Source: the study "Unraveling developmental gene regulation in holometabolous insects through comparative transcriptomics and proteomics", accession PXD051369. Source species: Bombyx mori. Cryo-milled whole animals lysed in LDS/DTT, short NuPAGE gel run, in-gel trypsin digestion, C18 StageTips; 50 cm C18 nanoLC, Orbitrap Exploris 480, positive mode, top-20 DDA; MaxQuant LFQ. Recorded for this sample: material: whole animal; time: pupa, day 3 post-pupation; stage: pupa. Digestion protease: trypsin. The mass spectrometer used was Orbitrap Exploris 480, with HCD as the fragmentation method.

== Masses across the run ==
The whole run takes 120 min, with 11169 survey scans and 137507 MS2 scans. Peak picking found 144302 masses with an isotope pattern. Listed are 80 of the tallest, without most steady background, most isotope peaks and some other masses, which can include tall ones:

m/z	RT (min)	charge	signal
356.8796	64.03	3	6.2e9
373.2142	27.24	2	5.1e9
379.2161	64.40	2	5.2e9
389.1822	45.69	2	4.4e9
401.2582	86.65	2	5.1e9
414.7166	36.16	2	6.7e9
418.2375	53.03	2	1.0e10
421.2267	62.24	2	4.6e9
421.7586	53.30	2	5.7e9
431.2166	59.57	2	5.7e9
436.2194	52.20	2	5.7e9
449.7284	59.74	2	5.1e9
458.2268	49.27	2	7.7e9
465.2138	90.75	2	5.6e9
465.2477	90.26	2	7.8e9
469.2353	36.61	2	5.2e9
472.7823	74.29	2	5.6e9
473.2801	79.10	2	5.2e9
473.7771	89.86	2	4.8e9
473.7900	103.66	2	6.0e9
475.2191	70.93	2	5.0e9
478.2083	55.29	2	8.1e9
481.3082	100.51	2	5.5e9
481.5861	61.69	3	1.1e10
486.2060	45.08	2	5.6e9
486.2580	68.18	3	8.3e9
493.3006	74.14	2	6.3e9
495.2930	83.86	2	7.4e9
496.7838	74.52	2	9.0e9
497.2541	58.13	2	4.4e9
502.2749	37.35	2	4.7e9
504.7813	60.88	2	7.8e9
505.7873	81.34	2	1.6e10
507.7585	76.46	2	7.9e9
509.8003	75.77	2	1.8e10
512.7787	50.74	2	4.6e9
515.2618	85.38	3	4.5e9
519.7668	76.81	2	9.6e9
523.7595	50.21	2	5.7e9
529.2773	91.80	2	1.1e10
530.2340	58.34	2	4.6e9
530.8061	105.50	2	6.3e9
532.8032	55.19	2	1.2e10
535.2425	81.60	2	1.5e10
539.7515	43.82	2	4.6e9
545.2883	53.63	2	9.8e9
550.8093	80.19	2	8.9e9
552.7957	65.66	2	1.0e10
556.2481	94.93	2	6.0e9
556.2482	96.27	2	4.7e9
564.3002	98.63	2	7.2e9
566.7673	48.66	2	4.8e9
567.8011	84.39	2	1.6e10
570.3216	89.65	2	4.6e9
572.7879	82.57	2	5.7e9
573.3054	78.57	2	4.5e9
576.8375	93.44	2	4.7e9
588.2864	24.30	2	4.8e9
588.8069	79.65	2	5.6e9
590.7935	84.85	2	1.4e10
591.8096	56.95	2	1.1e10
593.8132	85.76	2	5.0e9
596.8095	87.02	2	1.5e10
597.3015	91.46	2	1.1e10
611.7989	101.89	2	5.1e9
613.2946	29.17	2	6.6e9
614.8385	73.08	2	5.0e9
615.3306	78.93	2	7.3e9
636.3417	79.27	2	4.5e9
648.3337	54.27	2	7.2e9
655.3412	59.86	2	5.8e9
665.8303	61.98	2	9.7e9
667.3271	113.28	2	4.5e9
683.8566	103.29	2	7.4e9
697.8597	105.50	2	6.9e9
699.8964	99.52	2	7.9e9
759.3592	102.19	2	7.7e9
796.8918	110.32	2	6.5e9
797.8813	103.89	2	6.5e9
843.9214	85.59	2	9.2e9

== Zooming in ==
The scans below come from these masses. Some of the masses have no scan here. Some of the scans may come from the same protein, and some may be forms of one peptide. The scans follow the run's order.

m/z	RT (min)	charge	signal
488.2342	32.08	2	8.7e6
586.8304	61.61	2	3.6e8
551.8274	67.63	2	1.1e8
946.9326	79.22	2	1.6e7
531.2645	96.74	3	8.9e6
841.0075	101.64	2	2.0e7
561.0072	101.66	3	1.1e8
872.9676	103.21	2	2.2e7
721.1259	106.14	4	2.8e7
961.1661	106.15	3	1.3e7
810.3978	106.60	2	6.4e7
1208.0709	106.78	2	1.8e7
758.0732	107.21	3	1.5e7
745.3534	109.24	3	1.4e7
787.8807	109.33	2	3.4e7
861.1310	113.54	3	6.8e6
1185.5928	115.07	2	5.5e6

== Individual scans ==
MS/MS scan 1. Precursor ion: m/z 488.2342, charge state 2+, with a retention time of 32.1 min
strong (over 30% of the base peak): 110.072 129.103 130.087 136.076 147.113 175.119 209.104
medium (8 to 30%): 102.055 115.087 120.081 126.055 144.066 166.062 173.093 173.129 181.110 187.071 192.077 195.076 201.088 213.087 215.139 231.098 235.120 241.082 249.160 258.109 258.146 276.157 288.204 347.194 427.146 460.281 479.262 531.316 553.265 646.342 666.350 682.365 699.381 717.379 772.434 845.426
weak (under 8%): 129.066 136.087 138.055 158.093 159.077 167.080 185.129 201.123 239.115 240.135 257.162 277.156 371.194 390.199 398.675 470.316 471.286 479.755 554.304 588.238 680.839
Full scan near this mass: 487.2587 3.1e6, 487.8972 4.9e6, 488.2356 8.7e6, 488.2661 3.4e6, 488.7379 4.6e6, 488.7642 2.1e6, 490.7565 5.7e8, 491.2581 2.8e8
Possible identities:
1. EEADALAEK (prob. 0.99)
Source protein: Saccharopine dehydrogenase (NAD(+), L-glutamate-forming) (A0A8R1WK16)
Interpreted peaks:
| m/z | ion |
|---|---|
| 102.055 | a(1) |
| 129.103 | y(1)-H2O |
| 130.087 | y(1)-NH3 |
| 147.113 | y(1) |
| 231.098 | a(2) |
| 241.082 | b(2)-H2O |
| 258.109 | ADA internal |
| 258.146 | y(2)-H2O |
| 276.157 | y(2) |
| 347.194 | y(3) |
| 371.194 | ADAL internal |
| 427.146 | b(4)-H2O |
| 460.281 | y(4) |
| 531.316 | y(5) |
| 646.342 | y(6) |
| 717.379 | y(7) |

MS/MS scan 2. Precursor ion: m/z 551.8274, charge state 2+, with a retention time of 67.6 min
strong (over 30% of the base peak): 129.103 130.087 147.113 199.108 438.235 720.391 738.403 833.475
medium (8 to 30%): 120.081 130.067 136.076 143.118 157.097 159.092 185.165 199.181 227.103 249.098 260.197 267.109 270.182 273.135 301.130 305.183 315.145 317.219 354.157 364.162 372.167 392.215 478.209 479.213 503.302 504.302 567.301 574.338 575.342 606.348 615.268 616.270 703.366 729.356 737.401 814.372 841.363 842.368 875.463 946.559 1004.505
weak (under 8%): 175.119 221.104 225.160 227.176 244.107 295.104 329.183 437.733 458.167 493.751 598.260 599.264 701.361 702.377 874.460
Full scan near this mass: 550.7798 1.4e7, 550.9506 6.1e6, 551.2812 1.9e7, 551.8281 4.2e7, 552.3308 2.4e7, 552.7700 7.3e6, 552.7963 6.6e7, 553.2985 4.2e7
Possible identities:
1. GVLLNTISSAK (prob. 0.99)
Source protein: Saccharopine dehydrogenase (NAD(+), L-glutamate-forming) (A0A8R1WK16)
Interpreted peaks:
| m/z | ion |
|---|---|
| 129.103 | a(2) |
| 130.087 | y(1)-NH3 |
| 147.113 | y(1) |
| 157.097 | b(2) |
| 270.182 | b(3) |
| 305.183 | y(3) |
| 329.183 | LNT internal |
| 392.215 | y(4) |
| 606.348 | y(6) |
| 702.377 | y(7)-H2O |
| 703.366 | y(7)-NH3 |
| 720.391 | y(7) |
| 833.475 | y(8) |
| 946.559 | y(9) |

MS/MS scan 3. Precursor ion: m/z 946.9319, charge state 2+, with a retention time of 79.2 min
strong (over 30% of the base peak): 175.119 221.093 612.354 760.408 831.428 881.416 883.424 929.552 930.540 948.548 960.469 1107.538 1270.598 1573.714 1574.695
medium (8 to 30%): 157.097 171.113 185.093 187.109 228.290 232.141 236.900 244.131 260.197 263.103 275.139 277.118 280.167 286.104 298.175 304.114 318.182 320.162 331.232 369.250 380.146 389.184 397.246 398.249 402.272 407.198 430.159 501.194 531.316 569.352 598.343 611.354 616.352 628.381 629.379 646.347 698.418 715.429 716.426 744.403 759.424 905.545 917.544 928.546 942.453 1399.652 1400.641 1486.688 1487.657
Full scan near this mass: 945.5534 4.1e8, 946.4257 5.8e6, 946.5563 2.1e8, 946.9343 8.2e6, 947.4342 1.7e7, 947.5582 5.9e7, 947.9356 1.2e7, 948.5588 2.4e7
Possible identities:
1. YGVSSEYFEANDEAALK (prob. 0.99)
Source protein: Saccharopine dehydrogenase (NAD(+), L-glutamate-forming) (A0A8R1WK16)
Interpreted peaks:
| m/z | ion |
|---|---|
| 221.093 | b(2) |
| 244.131 | GVS internal |
| 260.197 | y(2) |
| 286.104 | SSE-H2O internal |
| 304.114 | SSE internal |
| 320.162 | b(3) |
| 331.232 | y(3) |
| 380.146 | SEY internal |
| 389.184 | b(4)-H2O |
| 402.272 | y(4) |
| 407.198 | b(4) |
| 430.159 | EAND internal |
| 531.316 | y(5) |
| 646.347 | y(6) |
| 831.428 | y(8) |
| 942.453 | y(9)-H2O |
| 960.469 | y(9) |
| 1107.538 | y(10) |
| 1270.598 | y(11) |
| 1399.652 | y(12) |
| 1486.688 | y(13) |
| 1573.714 | y(14) |

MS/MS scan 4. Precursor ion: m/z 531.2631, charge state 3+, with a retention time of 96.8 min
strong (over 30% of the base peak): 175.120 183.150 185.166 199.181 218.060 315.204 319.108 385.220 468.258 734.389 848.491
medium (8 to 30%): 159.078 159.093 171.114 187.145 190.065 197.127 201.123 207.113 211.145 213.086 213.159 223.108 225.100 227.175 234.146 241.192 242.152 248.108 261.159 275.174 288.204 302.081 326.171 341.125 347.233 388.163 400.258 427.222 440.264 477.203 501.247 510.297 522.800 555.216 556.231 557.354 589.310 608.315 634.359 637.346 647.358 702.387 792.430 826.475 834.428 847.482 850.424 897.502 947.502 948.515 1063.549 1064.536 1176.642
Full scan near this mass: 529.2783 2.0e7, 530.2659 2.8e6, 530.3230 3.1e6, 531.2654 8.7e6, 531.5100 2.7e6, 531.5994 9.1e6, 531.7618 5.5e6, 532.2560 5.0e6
Possible identities:
1. C(+57.02)GTPLDTISHYLSK (prob. 0.99)
Source protein: Saccharopine dehydrogenase (NAD(+), L-glutamate-forming) (A0A8R1WK16)
Interpreted peaks:
| m/z | ion |
|---|---|
| 190.065 | a(2) |
| 218.060 | b(2) |
| 234.146 | y(2) |
| 319.108 | b(3) |
| 326.171 | PLD internal |
| 347.233 | y(3) |
| 388.163 | SHY internal |
| 427.222 | TPLD internal |
| 501.247 | ISHY internal |
| 510.297 | y(4) |
| 637.346 | y(11)++ |
| 647.358 | y(5) |
| 734.389 | y(6) |
| 847.482 | y(7) |
| 948.515 | y(8) |
| 1063.549 | y(9) |
| 1176.642 | y(10) |

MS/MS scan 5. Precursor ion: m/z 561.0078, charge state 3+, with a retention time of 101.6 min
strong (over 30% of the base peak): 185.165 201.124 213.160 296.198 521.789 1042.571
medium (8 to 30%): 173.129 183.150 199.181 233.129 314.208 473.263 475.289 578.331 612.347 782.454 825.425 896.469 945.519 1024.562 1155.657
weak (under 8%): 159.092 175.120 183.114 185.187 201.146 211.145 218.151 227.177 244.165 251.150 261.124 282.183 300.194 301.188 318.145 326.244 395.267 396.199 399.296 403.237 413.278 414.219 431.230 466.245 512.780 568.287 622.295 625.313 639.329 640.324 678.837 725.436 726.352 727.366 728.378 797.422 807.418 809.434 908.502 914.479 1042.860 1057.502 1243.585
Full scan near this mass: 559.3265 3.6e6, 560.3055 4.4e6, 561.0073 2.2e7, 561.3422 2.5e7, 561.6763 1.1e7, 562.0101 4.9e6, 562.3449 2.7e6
Possible identities:
1. LVISLLPYGLHGTVAK (prob. 0.99)
Source protein: Saccharopine dehydrogenase (NAD(+), L-glutamate-forming) (A0A8R1WK16)
Interpreted peaks:
| m/z | ion |
|---|---|
| 183.150 | LP-CO internal |
| 185.165 | a(2) |
| 199.181 | LL-CO internal |
| 201.124 | y(2)-NH3 |
| 211.145 | LP internal |
| 213.160 | b(2) |
| 218.151 | y(2) |
| 227.177 | LL internal |
| 233.129 | PY-CO internal |
| 251.150 | LH internal |
| 261.124 | PY internal |
| 296.198 | ISL-H2O internal |
| 300.194 | y(3)-NH3 |
| 314.208 | ISL internal |
| 318.145 | PYG internal |
| 326.244 | b(3) |
| 395.267 | b(4)-H2O |
| 413.278 | b(4) |
| 431.230 | LPYG internal |
| 473.263 | y(9)++ |
| 475.289 | y(5) |
| 512.780 | y(10)-H2O++ |
| 521.789 | y(10)++ |
| 568.287 | PYGLH internal |
| 578.331 | y(11)++ |
| 612.347 | y(6) |
| 625.313 | PYGLHG internal |
| 725.436 | y(7) |
| 782.454 | y(8) |
| 945.519 | y(9) |
| 1024.562 | y(10)-H2O |
| 1042.571 | y(10) |
| 1155.657 | y(11) |

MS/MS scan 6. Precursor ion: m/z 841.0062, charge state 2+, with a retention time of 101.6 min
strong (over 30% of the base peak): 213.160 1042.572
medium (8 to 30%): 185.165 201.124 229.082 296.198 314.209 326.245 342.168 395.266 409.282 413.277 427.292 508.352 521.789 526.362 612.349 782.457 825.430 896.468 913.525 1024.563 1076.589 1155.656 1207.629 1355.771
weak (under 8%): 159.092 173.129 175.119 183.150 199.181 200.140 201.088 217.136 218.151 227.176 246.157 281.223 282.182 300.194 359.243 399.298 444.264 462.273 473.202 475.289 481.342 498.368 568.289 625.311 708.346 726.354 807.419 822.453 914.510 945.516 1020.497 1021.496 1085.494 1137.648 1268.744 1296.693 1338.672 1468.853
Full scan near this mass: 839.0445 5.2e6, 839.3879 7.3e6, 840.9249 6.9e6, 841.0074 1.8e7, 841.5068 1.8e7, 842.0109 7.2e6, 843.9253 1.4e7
The same neutral mass as scan 5, at another charge and at about the same time. The peaks in common include scan 5's y(2), y(5), y(6), y(8), y(9), y(10), y(10)++ and y(11).
Possible identities:
1. LVISLLPYGLHGTVAK (prob. 0.99)
Source protein: Saccharopine dehydrogenase (NAD(+), L-glutamate-forming) (A0A8R1WK16)
Interpreted peaks:
| m/z | ion |
|---|---|
| 185.165 | a(2) |
| 199.181 | LL-CO internal |
| 200.140 | y(2)-H2O |
| 201.124 | y(2)-NH3 |
| 213.160 | b(2) |
| 218.151 | y(2) |
| 227.176 | LL internal |
| 296.198 | ISL-H2O internal |
| 300.194 | y(3)-NH3 |
| 314.209 | ISL internal |
| 326.245 | b(3) |
| 395.266 | b(4)-H2O |
| 413.277 | b(4) |
| 427.292 | ISLL internal |
| 475.289 | y(5) |
| 498.368 | a(5) |
| 508.352 | b(5)-H2O |
| 521.789 | y(10)++ |
| 526.362 | b(5) |
| 568.289 | PYGLH internal |
| 612.349 | y(6) |
| 625.311 | PYGLHG internal |
| 782.457 | y(8) |
| 945.516 | y(9) |
| 1024.563 | y(10)-H2O |
| 1042.572 | y(10) |
| 1137.648 | y(11)-H2O |
| 1155.656 | y(11) |
| 1268.744 | y(12) |
| 1355.771 | y(13) |
| 1468.853 | y(14) |

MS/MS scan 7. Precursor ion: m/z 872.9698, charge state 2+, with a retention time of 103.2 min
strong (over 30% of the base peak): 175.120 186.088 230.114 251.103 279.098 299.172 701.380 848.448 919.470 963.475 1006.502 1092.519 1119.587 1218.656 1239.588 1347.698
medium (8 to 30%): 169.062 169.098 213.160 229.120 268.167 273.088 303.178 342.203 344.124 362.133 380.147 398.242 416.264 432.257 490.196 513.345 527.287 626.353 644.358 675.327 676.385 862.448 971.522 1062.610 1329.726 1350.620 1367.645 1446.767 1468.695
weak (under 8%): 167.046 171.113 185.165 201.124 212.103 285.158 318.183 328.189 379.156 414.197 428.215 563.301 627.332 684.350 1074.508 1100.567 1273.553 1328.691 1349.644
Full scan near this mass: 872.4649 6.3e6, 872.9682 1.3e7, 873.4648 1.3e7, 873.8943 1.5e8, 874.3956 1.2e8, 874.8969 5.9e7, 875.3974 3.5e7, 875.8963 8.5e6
Possible identities:
1. GQIVEVLSGGELMSVAR (prob. 0.99)
Source protein: Saccharopine dehydrogenase (NAD(+), L-glutamate-forming) (A0A8R1WK16)
Interpreted peaks:
| m/z | ion |
|---|---|
| 169.062 | b(2)-NH3 |
| 175.120 | y(1) |
| 186.088 | b(2) |
| 299.172 | b(3) |
| 328.189 | VEV internal |
| 342.203 | IVE internal |
| 398.242 | b(4) |
| 432.257 | y(4) |
| 527.287 | b(5) |
| 563.301 | y(5) |
| 626.353 | b(6) |
| 676.385 | y(6) |
| 862.448 | y(8) |
| 919.470 | y(9) |
| 1006.502 | y(10) |
| 1119.587 | y(11) |
| 1218.656 | y(12) |
| 1347.698 | y(13) |
| 1446.767 | y(14) |
Further peaks fit a co-eluting peptide: DYTQFEDFGPMLQR/2 at m/z 873.89, with b(2) 279.098, y(2) 303.178, b(3) 380.147, y(3) 416.264, y(5) 644.358, y(6) 701.380, y(7) 848.448, y(8) 963.475, y(9) 1092.519, y(10) 1239.588, y(11) 1367.645, y(12) 1468.695

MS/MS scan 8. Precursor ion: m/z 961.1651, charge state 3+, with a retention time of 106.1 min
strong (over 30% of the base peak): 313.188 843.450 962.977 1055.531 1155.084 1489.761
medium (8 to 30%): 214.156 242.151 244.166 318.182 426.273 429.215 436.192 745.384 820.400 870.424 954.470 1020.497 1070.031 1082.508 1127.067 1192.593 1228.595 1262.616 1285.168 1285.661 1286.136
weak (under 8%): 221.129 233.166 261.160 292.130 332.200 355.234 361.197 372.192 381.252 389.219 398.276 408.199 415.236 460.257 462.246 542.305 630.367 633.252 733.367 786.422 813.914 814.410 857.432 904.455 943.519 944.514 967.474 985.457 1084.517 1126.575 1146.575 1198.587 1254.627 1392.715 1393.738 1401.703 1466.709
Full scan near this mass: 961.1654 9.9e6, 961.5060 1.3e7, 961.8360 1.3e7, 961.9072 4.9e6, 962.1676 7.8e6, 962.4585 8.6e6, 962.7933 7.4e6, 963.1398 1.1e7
Possible identities:
1. ALQLFGLVDPNSHPSLHPDGPNITWR (prob. 0.99)
Source protein: Saccharopine dehydrogenase (NAD(+), L-glutamate-forming) (A0A8R1WK16)
Interpreted peaks:
| m/z | ion |
|---|---|
| 214.156 | LQ-CO internal |
| 233.166 | LF-CO internal |
| 242.151 | LQ internal |
| 261.160 | LF internal |
| 313.188 | b(3) |
| 318.182 | LFG internal |
| 355.234 | LQL internal |
| 361.197 | y(2) |
| 389.219 | QLF internal |
| 398.276 | a(4) |
| 426.273 | b(4) |
| 436.192 | PNSH internal |
| 462.246 | y(3) |
| 630.367 | b(6) |
| 745.384 | b(14)++ |
| 786.422 | y(6) |
| 813.914 | y(14)++ |
| 814.410 | y(14)++ 13C |
| 843.450 | y(7) |
| 857.432 | y(15)++ |
| 954.470 | y(17)-NH3++ |
| 962.977 | y(17)++ |
| 1020.497 | y(18)++ |
| 1055.531 | y(9) |
| 1070.031 | y(19)++ |
| 1126.575 | y(20)++ |
| 1127.067 | y(20)++ 13C |
| 1146.575 | y(21)-NH3++ |
| 1155.084 | y(21)++ |
| 1192.593 | y(10) |
| 1228.595 | y(22)++ |
| 1285.168 | y(23)++ |
| 1285.661 | y(23)++ 13C |
| 1392.715 | b(13) |
| 1489.761 | b(14) |

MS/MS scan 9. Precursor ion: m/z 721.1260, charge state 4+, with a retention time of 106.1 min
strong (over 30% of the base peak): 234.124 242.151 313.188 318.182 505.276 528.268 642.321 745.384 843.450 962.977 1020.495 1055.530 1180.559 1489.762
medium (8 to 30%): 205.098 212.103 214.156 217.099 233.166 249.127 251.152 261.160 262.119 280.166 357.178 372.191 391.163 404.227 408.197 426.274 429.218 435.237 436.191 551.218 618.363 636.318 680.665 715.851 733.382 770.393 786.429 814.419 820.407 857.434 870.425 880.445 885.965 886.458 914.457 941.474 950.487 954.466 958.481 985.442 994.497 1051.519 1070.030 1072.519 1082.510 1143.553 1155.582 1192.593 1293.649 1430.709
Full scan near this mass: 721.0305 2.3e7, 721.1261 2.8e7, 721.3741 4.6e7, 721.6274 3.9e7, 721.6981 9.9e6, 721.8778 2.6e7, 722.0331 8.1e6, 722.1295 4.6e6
The same neutral mass as scan 8, at another charge and at about the same time. Recurring here: scan 8's y(6), y(7), y(9), y(10), y(15)++, y(17)++, y(18)++ and y(19)++.
Possible identities:
1. ALQLFGLVDPNSHPSLHPDGPNITWR (prob. 0.99)
Source protein: Saccharopine dehydrogenase (NAD(+), L-glutamate-forming) (A0A8R1WK16)
Interpreted peaks:
| m/z | ion |
|---|---|
| 205.098 | FG internal |
| 212.103 | PN internal |
| 214.156 | LQ-CO internal |
| 233.166 | LF-CO internal |
| 242.151 | LQ internal |
| 251.152 | LH internal |
| 261.160 | LF internal |
| 313.188 | b(3) |
| 318.182 | LFG internal |
| 426.274 | b(4) |
| 435.237 | HPSL internal |
| 528.268 | y(9)++ |
| 642.321 | y(17)+++ |
| 680.665 | y(18)+++ |
| 770.393 | y(21)+++ |
| 786.429 | y(6) |
| 843.450 | y(7) |
| 857.434 | y(15)++ |
| 914.457 | y(16)++ |
| 954.466 | y(17)-NH3++ |
| 958.481 | y(8) |
| 962.977 | y(17)++ |
| 1020.495 | y(18)++ |
| 1055.530 | y(9) |
| 1070.030 | y(19)++ |
| 1192.593 | y(10) |
Further peaks fit a co-eluting peptide: NFELNIHLEGNFDLTGATR/3 at m/z 721.03, with b(2) 262.119, b(3) 391.163, y(4) 404.227, y(5) 505.276, y(6) 618.363, y(9) 994.497, y(10) 1051.519, y(11) 1180.559, y(12) 1293.649, y(13) 1430.709

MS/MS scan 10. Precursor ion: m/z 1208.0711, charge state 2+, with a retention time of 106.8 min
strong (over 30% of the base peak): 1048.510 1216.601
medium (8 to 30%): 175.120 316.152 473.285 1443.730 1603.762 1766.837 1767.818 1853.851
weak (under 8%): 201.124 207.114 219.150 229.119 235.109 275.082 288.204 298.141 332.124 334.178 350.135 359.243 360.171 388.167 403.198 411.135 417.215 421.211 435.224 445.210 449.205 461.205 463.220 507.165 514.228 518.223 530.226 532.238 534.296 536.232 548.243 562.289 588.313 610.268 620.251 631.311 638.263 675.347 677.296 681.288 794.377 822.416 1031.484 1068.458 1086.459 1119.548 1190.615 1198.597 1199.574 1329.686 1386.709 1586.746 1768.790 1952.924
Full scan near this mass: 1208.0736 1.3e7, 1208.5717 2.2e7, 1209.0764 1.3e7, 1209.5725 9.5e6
Possible identities:
1. IDSFVSYC(+57.02)GGLPAPEFSDNALR (prob. 0.99)
Source protein: Saccharopine dehydrogenase (NAD(+), L-glutamate-forming) (A0A8R1WK16)
Interpreted peaks:
| m/z | ion |
|---|---|
| 175.120 | y(1) |
| 201.124 | a(2) |
| 207.114 | SF-CO internal |
| 229.119 | b(2) |
| 235.109 | SF internal |
| 275.082 | C(+57.02)GG internal |
| 288.204 | y(2) |
| 298.141 | b(3)-H2O |
| 316.152 | b(3) |
| 332.124 | DSF-H2O internal |
| 334.178 | SFV internal |
| 350.135 | DSF internal |
| 359.243 | y(3) |
| 388.167 | C(+57.02)GGL internal |
| 411.135 | SYC(+57.02) internal |
| 421.211 | SFVS internal |
| 435.224 | a(4) |
| 445.210 | b(4)-H2O |
| 449.205 | DSFV internal |
| 461.205 | PEFS internal |
| 463.220 | b(4) |
| 473.285 | y(4) |
| 534.296 | a(5) |
| 562.289 | b(5) |
| 588.313 | y(5) |
| 631.311 | b(6)-H2O |
| 675.347 | y(6) |
| 794.377 | b(7)-H2O |
| 822.416 | y(7) |
| 1031.484 | y(9)-NH3 |
| 1048.510 | y(9) |
| 1068.458 | b(10)-H2O |
| 1086.459 | b(10) |
| 1119.548 | y(10) |
| 1198.597 | y(11)-H2O |
| 1216.601 | y(11) |
| 1329.686 | y(12) |
| 1386.709 | y(13) |
| 1443.730 | y(14) |
| 1586.746 | y(15)-NH3 |
| 1603.762 | y(15) |
| 1766.837 | y(16) |
| 1853.851 | y(17) |
| 1952.924 | y(18) |

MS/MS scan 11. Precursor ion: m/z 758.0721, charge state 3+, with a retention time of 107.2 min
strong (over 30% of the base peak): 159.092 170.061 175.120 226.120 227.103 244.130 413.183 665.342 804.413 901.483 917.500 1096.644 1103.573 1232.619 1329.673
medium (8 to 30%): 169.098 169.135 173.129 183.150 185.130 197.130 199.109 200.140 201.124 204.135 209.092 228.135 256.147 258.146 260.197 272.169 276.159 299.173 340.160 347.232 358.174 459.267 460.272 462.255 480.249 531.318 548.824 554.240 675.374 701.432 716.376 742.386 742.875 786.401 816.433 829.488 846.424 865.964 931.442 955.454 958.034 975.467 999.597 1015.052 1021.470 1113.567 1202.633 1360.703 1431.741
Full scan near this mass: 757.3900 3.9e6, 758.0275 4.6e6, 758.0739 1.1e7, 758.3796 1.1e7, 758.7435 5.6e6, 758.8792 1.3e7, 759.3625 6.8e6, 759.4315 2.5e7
Possible identities:
1. DKNIAVTVASAVKEEADALAEK (prob. 0.99)
Source protein: Saccharopine dehydrogenase (NAD(+), L-glutamate-forming) (A0A8R1WK16)
Interpreted peaks:
| m/z | ion |
|---|---|
| 226.120 | b(2)-H2O |
| 227.103 | b(2)-NH3 |
| 244.130 | b(2) |
| 258.146 | y(2)-H2O |
| 276.159 | y(2) |
| 299.173 | NIA internal |
| 340.160 | b(3)-H2O |
| 358.174 | b(3) |
| 531.318 | y(5) |
| 716.376 | y(14)++ |
| 816.433 | y(16)++ |
| 846.424 | y(8) |
| 865.964 | y(17)++ |
| 901.483 | y(18)++ |
| 958.034 | y(19)++ |
| 975.467 | y(9) |
| 1015.052 | y(20)++ |
| 1103.573 | y(10) |
| 1202.633 | y(11) |
| 1360.703 | y(13) |
| 1431.741 | y(14) |
Further peaks fit a co-eluting peptide: WPEWLENVDSIK/2 at m/z 758.38, with y(2) 260.197, y(3) 347.232, b(3) 413.183, y(4) 462.255, y(6) 675.374, y(7) 804.413, y(8) 917.500, y(10) 1232.619, y(11) 1329.673

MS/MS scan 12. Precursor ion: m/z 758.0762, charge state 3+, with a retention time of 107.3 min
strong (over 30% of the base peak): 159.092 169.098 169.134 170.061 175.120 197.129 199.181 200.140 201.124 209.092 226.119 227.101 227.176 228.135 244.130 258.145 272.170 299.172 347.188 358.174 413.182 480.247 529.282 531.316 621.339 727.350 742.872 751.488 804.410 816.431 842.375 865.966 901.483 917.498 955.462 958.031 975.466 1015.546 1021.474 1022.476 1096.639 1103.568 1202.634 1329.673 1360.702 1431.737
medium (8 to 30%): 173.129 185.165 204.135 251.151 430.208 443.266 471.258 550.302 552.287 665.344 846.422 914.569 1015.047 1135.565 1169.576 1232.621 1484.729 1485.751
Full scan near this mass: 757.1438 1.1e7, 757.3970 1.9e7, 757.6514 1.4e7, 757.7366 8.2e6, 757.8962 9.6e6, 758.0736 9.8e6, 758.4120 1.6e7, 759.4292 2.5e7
Same precursor as scan 11 and at about the same time. Recurring here: that scan's y(11), y(13), y(14), y(16)++, y(17)++, y(18)++, y(19)++ and y(20)++.
Possible identities:
1. DKNIAVTVASAVKEEADALAEK (prob. 0.99)
Source protein: Saccharopine dehydrogenase (NAD(+), L-glutamate-forming) (A0A8R1WK16)
Interpreted peaks:
| m/z | ion |
|---|---|
| 226.119 | b(2)-H2O |
| 227.101 | b(2)-NH3 |
| 244.130 | b(2) |
| 258.145 | y(2)-H2O |
| 299.172 | NIA internal |
| 358.174 | b(3) |
| 443.266 | a(4) |
| 471.258 | b(4) |
| 531.316 | y(5) |
| 552.287 | y(10)++ |
| 816.431 | y(16)++ |
| 846.422 | y(8) |
| 865.966 | y(17)++ |
| 901.483 | y(18)++ |
| 958.031 | y(19)++ |
| 975.466 | y(9) |
| 1015.047 | y(20)++ |
| 1015.546 | y(20)++ 13C |
| 1103.568 | y(10) |
| 1202.634 | y(11) |
| 1360.702 | y(13) |
| 1431.737 | y(14) |
Further peaks fit a co-eluting peptide: WPEWLENVDSIK/2 at m/z 758.38, with b(3) 413.182, y(7) 804.410, y(8) 917.498, y(10) 1232.621, y(11) 1329.673

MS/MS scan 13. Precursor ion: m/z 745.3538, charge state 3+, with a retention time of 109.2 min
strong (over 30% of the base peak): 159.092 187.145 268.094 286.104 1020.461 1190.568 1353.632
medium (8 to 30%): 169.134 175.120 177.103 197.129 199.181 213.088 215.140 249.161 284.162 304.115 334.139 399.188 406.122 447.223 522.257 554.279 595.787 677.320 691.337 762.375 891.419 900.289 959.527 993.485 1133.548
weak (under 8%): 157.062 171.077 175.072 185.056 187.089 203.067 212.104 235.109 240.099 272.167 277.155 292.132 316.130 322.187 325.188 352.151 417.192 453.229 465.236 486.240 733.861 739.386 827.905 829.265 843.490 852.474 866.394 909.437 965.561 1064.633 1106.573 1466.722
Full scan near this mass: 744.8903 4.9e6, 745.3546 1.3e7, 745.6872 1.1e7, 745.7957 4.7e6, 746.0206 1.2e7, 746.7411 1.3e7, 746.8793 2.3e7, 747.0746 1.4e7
Possible identities:
1. DSTIYSTLYGIEEAHTMFR (prob. 0.99)
Source protein: Saccharopine dehydrogenase (NAD(+), L-glutamate-forming) (A0A8R1WK16)
Interpreted peaks:
| m/z | ion |
|---|---|
| 175.072 | a(2) |
| 175.120 | y(1) |
| 185.056 | b(2)-H2O |
| 187.145 | TI-CO internal |
| 197.129 | TI-H2O internal |
| 203.067 | b(2) |
| 215.140 | TI internal |
| 249.161 | IY-CO internal |
| 277.155 | IY internal |
| 286.104 | b(3)-H2O |
| 304.115 | b(3) |
| 322.187 | y(2) |
| 334.139 | YST-H2O internal |
| 352.151 | YST internal |
| 399.188 | b(4)-H2O |
| 453.229 | y(3) |
| 465.236 | STIY internal |
| 554.279 | y(4) |
| 595.787 | y(10)++ |
| 677.320 | y(11)++ |
| 691.337 | y(5) |
| 733.861 | y(12)++ |
| 762.375 | y(6) |
| 827.905 | y(14)++ |
| 891.419 | y(7) |
| 909.437 | y(15)++ |
| 1020.461 | y(8) |
| 1133.548 | y(9) |
| 1190.568 | y(10) |
| 1353.632 | y(11) |
| 1466.722 | y(12) |

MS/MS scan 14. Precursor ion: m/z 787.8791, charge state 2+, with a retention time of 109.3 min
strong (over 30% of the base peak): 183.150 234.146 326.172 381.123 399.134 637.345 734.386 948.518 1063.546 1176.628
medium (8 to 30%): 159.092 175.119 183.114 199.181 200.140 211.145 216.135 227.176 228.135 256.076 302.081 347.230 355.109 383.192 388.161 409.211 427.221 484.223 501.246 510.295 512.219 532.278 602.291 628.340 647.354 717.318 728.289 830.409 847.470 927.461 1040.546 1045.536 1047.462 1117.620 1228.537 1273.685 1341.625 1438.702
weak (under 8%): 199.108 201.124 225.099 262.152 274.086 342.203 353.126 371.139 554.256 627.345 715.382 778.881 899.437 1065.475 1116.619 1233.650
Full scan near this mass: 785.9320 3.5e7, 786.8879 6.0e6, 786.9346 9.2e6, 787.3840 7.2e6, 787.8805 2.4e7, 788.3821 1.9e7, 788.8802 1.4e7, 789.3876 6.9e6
Against scan 4, this peptide measures about 17.02 Da lighter. Recurring here: that scan's y(4), y(5), y(6), y(7), y(8), y(9), y(10) and y(11)++. Shifted by that mass: scan 4's b(3) to 302.081.
Possible identities:
1. C(+39.99)GTPLDTISHYLSK (prob. 0.70)
2. another sequence or form (prob. 0.30)
Source protein: Saccharopine dehydrogenase (NAD(+), L-glutamate-forming) (A0A8R1WK16), if the peptide is right
Interpreted peaks:
| m/z | ion |
|---|---|
| 183.114 | IS-H2O internal |
| 183.150 | PL-CO internal |
| 199.108 | TP internal |
| 201.124 | IS internal |
| 211.145 | PL internal |
| 216.135 | y(2)-H2O |
| 225.099 | SH internal |
| 234.146 | y(2) |
| 274.086 | a(3) |
| 302.081 | b(3) |
| 326.172 | PLD internal |
| 347.230 | y(3) |
| 371.139 | a(4) |
| 381.123 | b(4)-H2O |
| 388.161 | SHY internal |
| 399.134 | b(4) |
| 427.221 | TPLD internal |
| 484.223 | a(5) |
| 501.246 | ISHY internal |
| 510.295 | y(4) |
| 512.219 | b(5) |
| 532.278 | y(9)++ |
| 628.340 | y(11)-H2O++ |
| 637.345 | y(11)++ |
| 647.354 | y(5) |
| 728.289 | b(7) |
| 734.386 | y(6) |
| 778.881 | p-H2O++ |
| 847.470 | y(7) |
| 948.518 | y(8) |
| 1045.536 | y(9)-H2O |
| 1047.462 | b(10)-H2O |
| 1063.546 | y(9) |
| 1065.475 | b(10) |
| 1176.628 | y(10) |
| 1228.537 | b(11) |
| 1273.685 | y(11) |
| 1341.625 | b(12) |

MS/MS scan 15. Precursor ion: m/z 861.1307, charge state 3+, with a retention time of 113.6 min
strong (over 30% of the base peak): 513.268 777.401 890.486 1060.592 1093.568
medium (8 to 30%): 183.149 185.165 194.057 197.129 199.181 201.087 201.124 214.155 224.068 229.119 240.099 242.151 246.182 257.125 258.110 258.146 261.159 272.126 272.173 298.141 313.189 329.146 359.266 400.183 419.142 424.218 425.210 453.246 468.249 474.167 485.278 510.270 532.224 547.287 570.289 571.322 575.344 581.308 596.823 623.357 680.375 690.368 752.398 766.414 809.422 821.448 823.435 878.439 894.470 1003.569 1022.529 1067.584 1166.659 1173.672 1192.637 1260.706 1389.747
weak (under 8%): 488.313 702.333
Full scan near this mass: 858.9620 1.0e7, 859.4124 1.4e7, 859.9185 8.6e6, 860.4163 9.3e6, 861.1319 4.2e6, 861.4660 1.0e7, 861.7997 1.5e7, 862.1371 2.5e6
Possible identities:
1. AAEQLGPVGAQAVESLGLLSDSEIVK (prob. 0.99)
Source protein: Saccharopine dehydrogenase (NAD(+), L-glutamate-forming) (A0A8R1WK16)
Interpreted peaks:
| m/z | ion |
|---|---|
| 197.129 | PV internal |
| 201.087 | AE internal |
| 201.124 | SL internal |
| 214.155 | QL-CO internal |
| 229.119 | VE internal |
| 240.099 | EQ-H2O internal |
| 242.151 | QL internal |
| 246.182 | y(2) |
| 257.125 | GAQ internal |
| 258.110 | EQ internal |
| 258.146 | SLG internal |
| 272.126 | b(3) |
| 329.146 | AEQ internal |
| 359.266 | y(3) |
| 400.183 | b(4) |
| 419.142 | SDSE internal |
| 453.246 | PVGAQ internal |
| 488.313 | y(4) |
| 513.268 | b(5) |
| 570.289 | b(6) |
| 575.344 | y(5) |
| 690.368 | y(6) |
| 766.414 | b(8) |
| 777.401 | y(7) |
| 823.435 | b(9) |
| 890.486 | y(8) |
| 894.470 | b(10) |
| 1003.569 | y(9) |
| 1022.529 | b(11) |
| 1060.592 | y(10) |
| 1093.568 | b(12) |
| 1173.672 | y(11) |
| 1192.637 | b(13) |
| 1260.706 | y(12) |
| 1389.747 | y(13) |

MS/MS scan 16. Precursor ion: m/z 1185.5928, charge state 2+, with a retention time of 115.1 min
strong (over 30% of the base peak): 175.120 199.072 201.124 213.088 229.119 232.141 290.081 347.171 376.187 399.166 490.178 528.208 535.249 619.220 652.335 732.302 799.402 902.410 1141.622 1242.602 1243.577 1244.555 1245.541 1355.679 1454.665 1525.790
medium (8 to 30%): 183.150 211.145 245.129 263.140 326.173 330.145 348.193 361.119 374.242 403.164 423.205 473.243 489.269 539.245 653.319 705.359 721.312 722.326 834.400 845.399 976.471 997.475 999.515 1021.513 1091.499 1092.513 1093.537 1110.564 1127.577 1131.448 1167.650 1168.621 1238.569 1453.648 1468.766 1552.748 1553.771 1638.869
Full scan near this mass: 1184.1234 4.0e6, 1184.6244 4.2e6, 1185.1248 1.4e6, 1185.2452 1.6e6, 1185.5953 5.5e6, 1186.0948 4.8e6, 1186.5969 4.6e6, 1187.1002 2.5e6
Possible identities:
1. (-17.03)-QFAC(+57.02)ELLGLLDQSIFYDNLK (prob. 0.99)
Source protein: Saccharopine dehydrogenase (NAD(+), L-glutamate-forming) (A0A8R1WK16)
Interpreted peaks:
| m/z | ion |
|---|---|
| 330.145 | b(3) |
| 348.193 | SIF internal |
| 361.119 | AC(+57.02)E internal |
| 374.242 | y(3) |
| 403.164 | C(+57.02)EL internal |
| 489.269 | y(4) |
| 490.178 | b(4) |
| 619.220 | b(5) |
| 652.335 | y(5) |
| 732.302 | b(6) |
| 799.402 | y(6) |
| 845.399 | b(7) |
| 902.410 | b(8) |
| 997.475 | b(9)-H2O |
| 999.515 | y(8) |
| 1110.564 | b(10)-H2O |
| 1127.577 | y(9) |
| 1242.602 | y(10) |
| 1355.679 | y(11) |
| 1468.766 | y(12) |
| 1525.790 | y(13) |
| 1553.771 | b(14)-H2O |
| 1638.869 | y(14) |

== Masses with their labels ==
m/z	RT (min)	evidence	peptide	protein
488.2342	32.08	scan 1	EEADALAEK	Saccharopine dehydrogenase (NAD(+), L-glutamate-forming) (A0A8R1WK16)
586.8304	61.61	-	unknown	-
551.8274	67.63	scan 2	GVLLNTISSAK	Saccharopine dehydrogenase (NAD(+), L-glutamate-forming) (A0A8R1WK16)
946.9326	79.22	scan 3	YGVSSEYFEANDEAALK	Saccharopine dehydrogenase (NAD(+), L-glutamate-forming) (A0A8R1WK16)
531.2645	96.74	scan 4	C(+57.02)GTPLDTISHYLSK	Saccharopine dehydrogenase (NAD(+), L-glutamate-forming) (A0A8R1WK16)
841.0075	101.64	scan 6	LVISLLPYGLHGTVAK	Saccharopine dehydrogenase (NAD(+), L-glutamate-forming) (A0A8R1WK16)
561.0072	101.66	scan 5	LVISLLPYGLHGTVAK	Saccharopine dehydrogenase (NAD(+), L-glutamate-forming) (A0A8R1WK16)
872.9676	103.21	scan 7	GQIVEVLSGGELMSVAR	Saccharopine dehydrogenase (NAD(+), L-glutamate-forming) (A0A8R1WK16)
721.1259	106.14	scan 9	ALQLFGLVDPNSHPSLHPDGPNITWR	Saccharopine dehydrogenase (NAD(+), L-glutamate-forming) (A0A8R1WK16)
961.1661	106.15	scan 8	ALQLFGLVDPNSHPSLHPDGPNITWR	Saccharopine dehydrogenase (NAD(+), L-glutamate-forming) (A0A8R1WK16)
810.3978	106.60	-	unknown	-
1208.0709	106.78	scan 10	IDSFVSYC(+57.02)GGLPAPEFSDNALR	Saccharopine dehydrogenase (NAD(+), L-glutamate-forming) (A0A8R1WK16)
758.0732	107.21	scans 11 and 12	DKNIAVTVASAVKEEADALAEK	Saccharopine dehydrogenase (NAD(+), L-glutamate-forming) (A0A8R1WK16)
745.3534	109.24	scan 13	DSTIYSTLYGIEEAHTMFR	Saccharopine dehydrogenase (NAD(+), L-glutamate-forming) (A0A8R1WK16)
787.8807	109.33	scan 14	C(+39.99)GTPLDTISHYLSK (uncertain)	Saccharopine dehydrogenase (NAD(+), L-glutamate-forming) (A0A8R1WK16), if the peptide is right
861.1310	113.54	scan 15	AAEQLGPVGAQAVESLGLLSDSEIVK	Saccharopine dehydrogenase (NAD(+), L-glutamate-forming) (A0A8R1WK16)
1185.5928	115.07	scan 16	(-17.03)-QFAC(+57.02)ELLGLLDQSIFYDNLK	Saccharopine dehydrogenase (NAD(+), L-glutamate-forming) (A0A8R1WK16)

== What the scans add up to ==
- Scans 1, 2, 3, 4, 5, 6, 7, 8, 9, 10, 11, 12, 13, 15 and 16: 12 peptides of Saccharopine dehydrogenase (NAD(+), L-glutamate-forming) (A0A8R1WK16). These scans cover residues 509-547, 555-570, 632-653, 662-672, 677-693, 710-728, 742-787 and 790-829 of its 931 residues. Scan 14 may belong here too.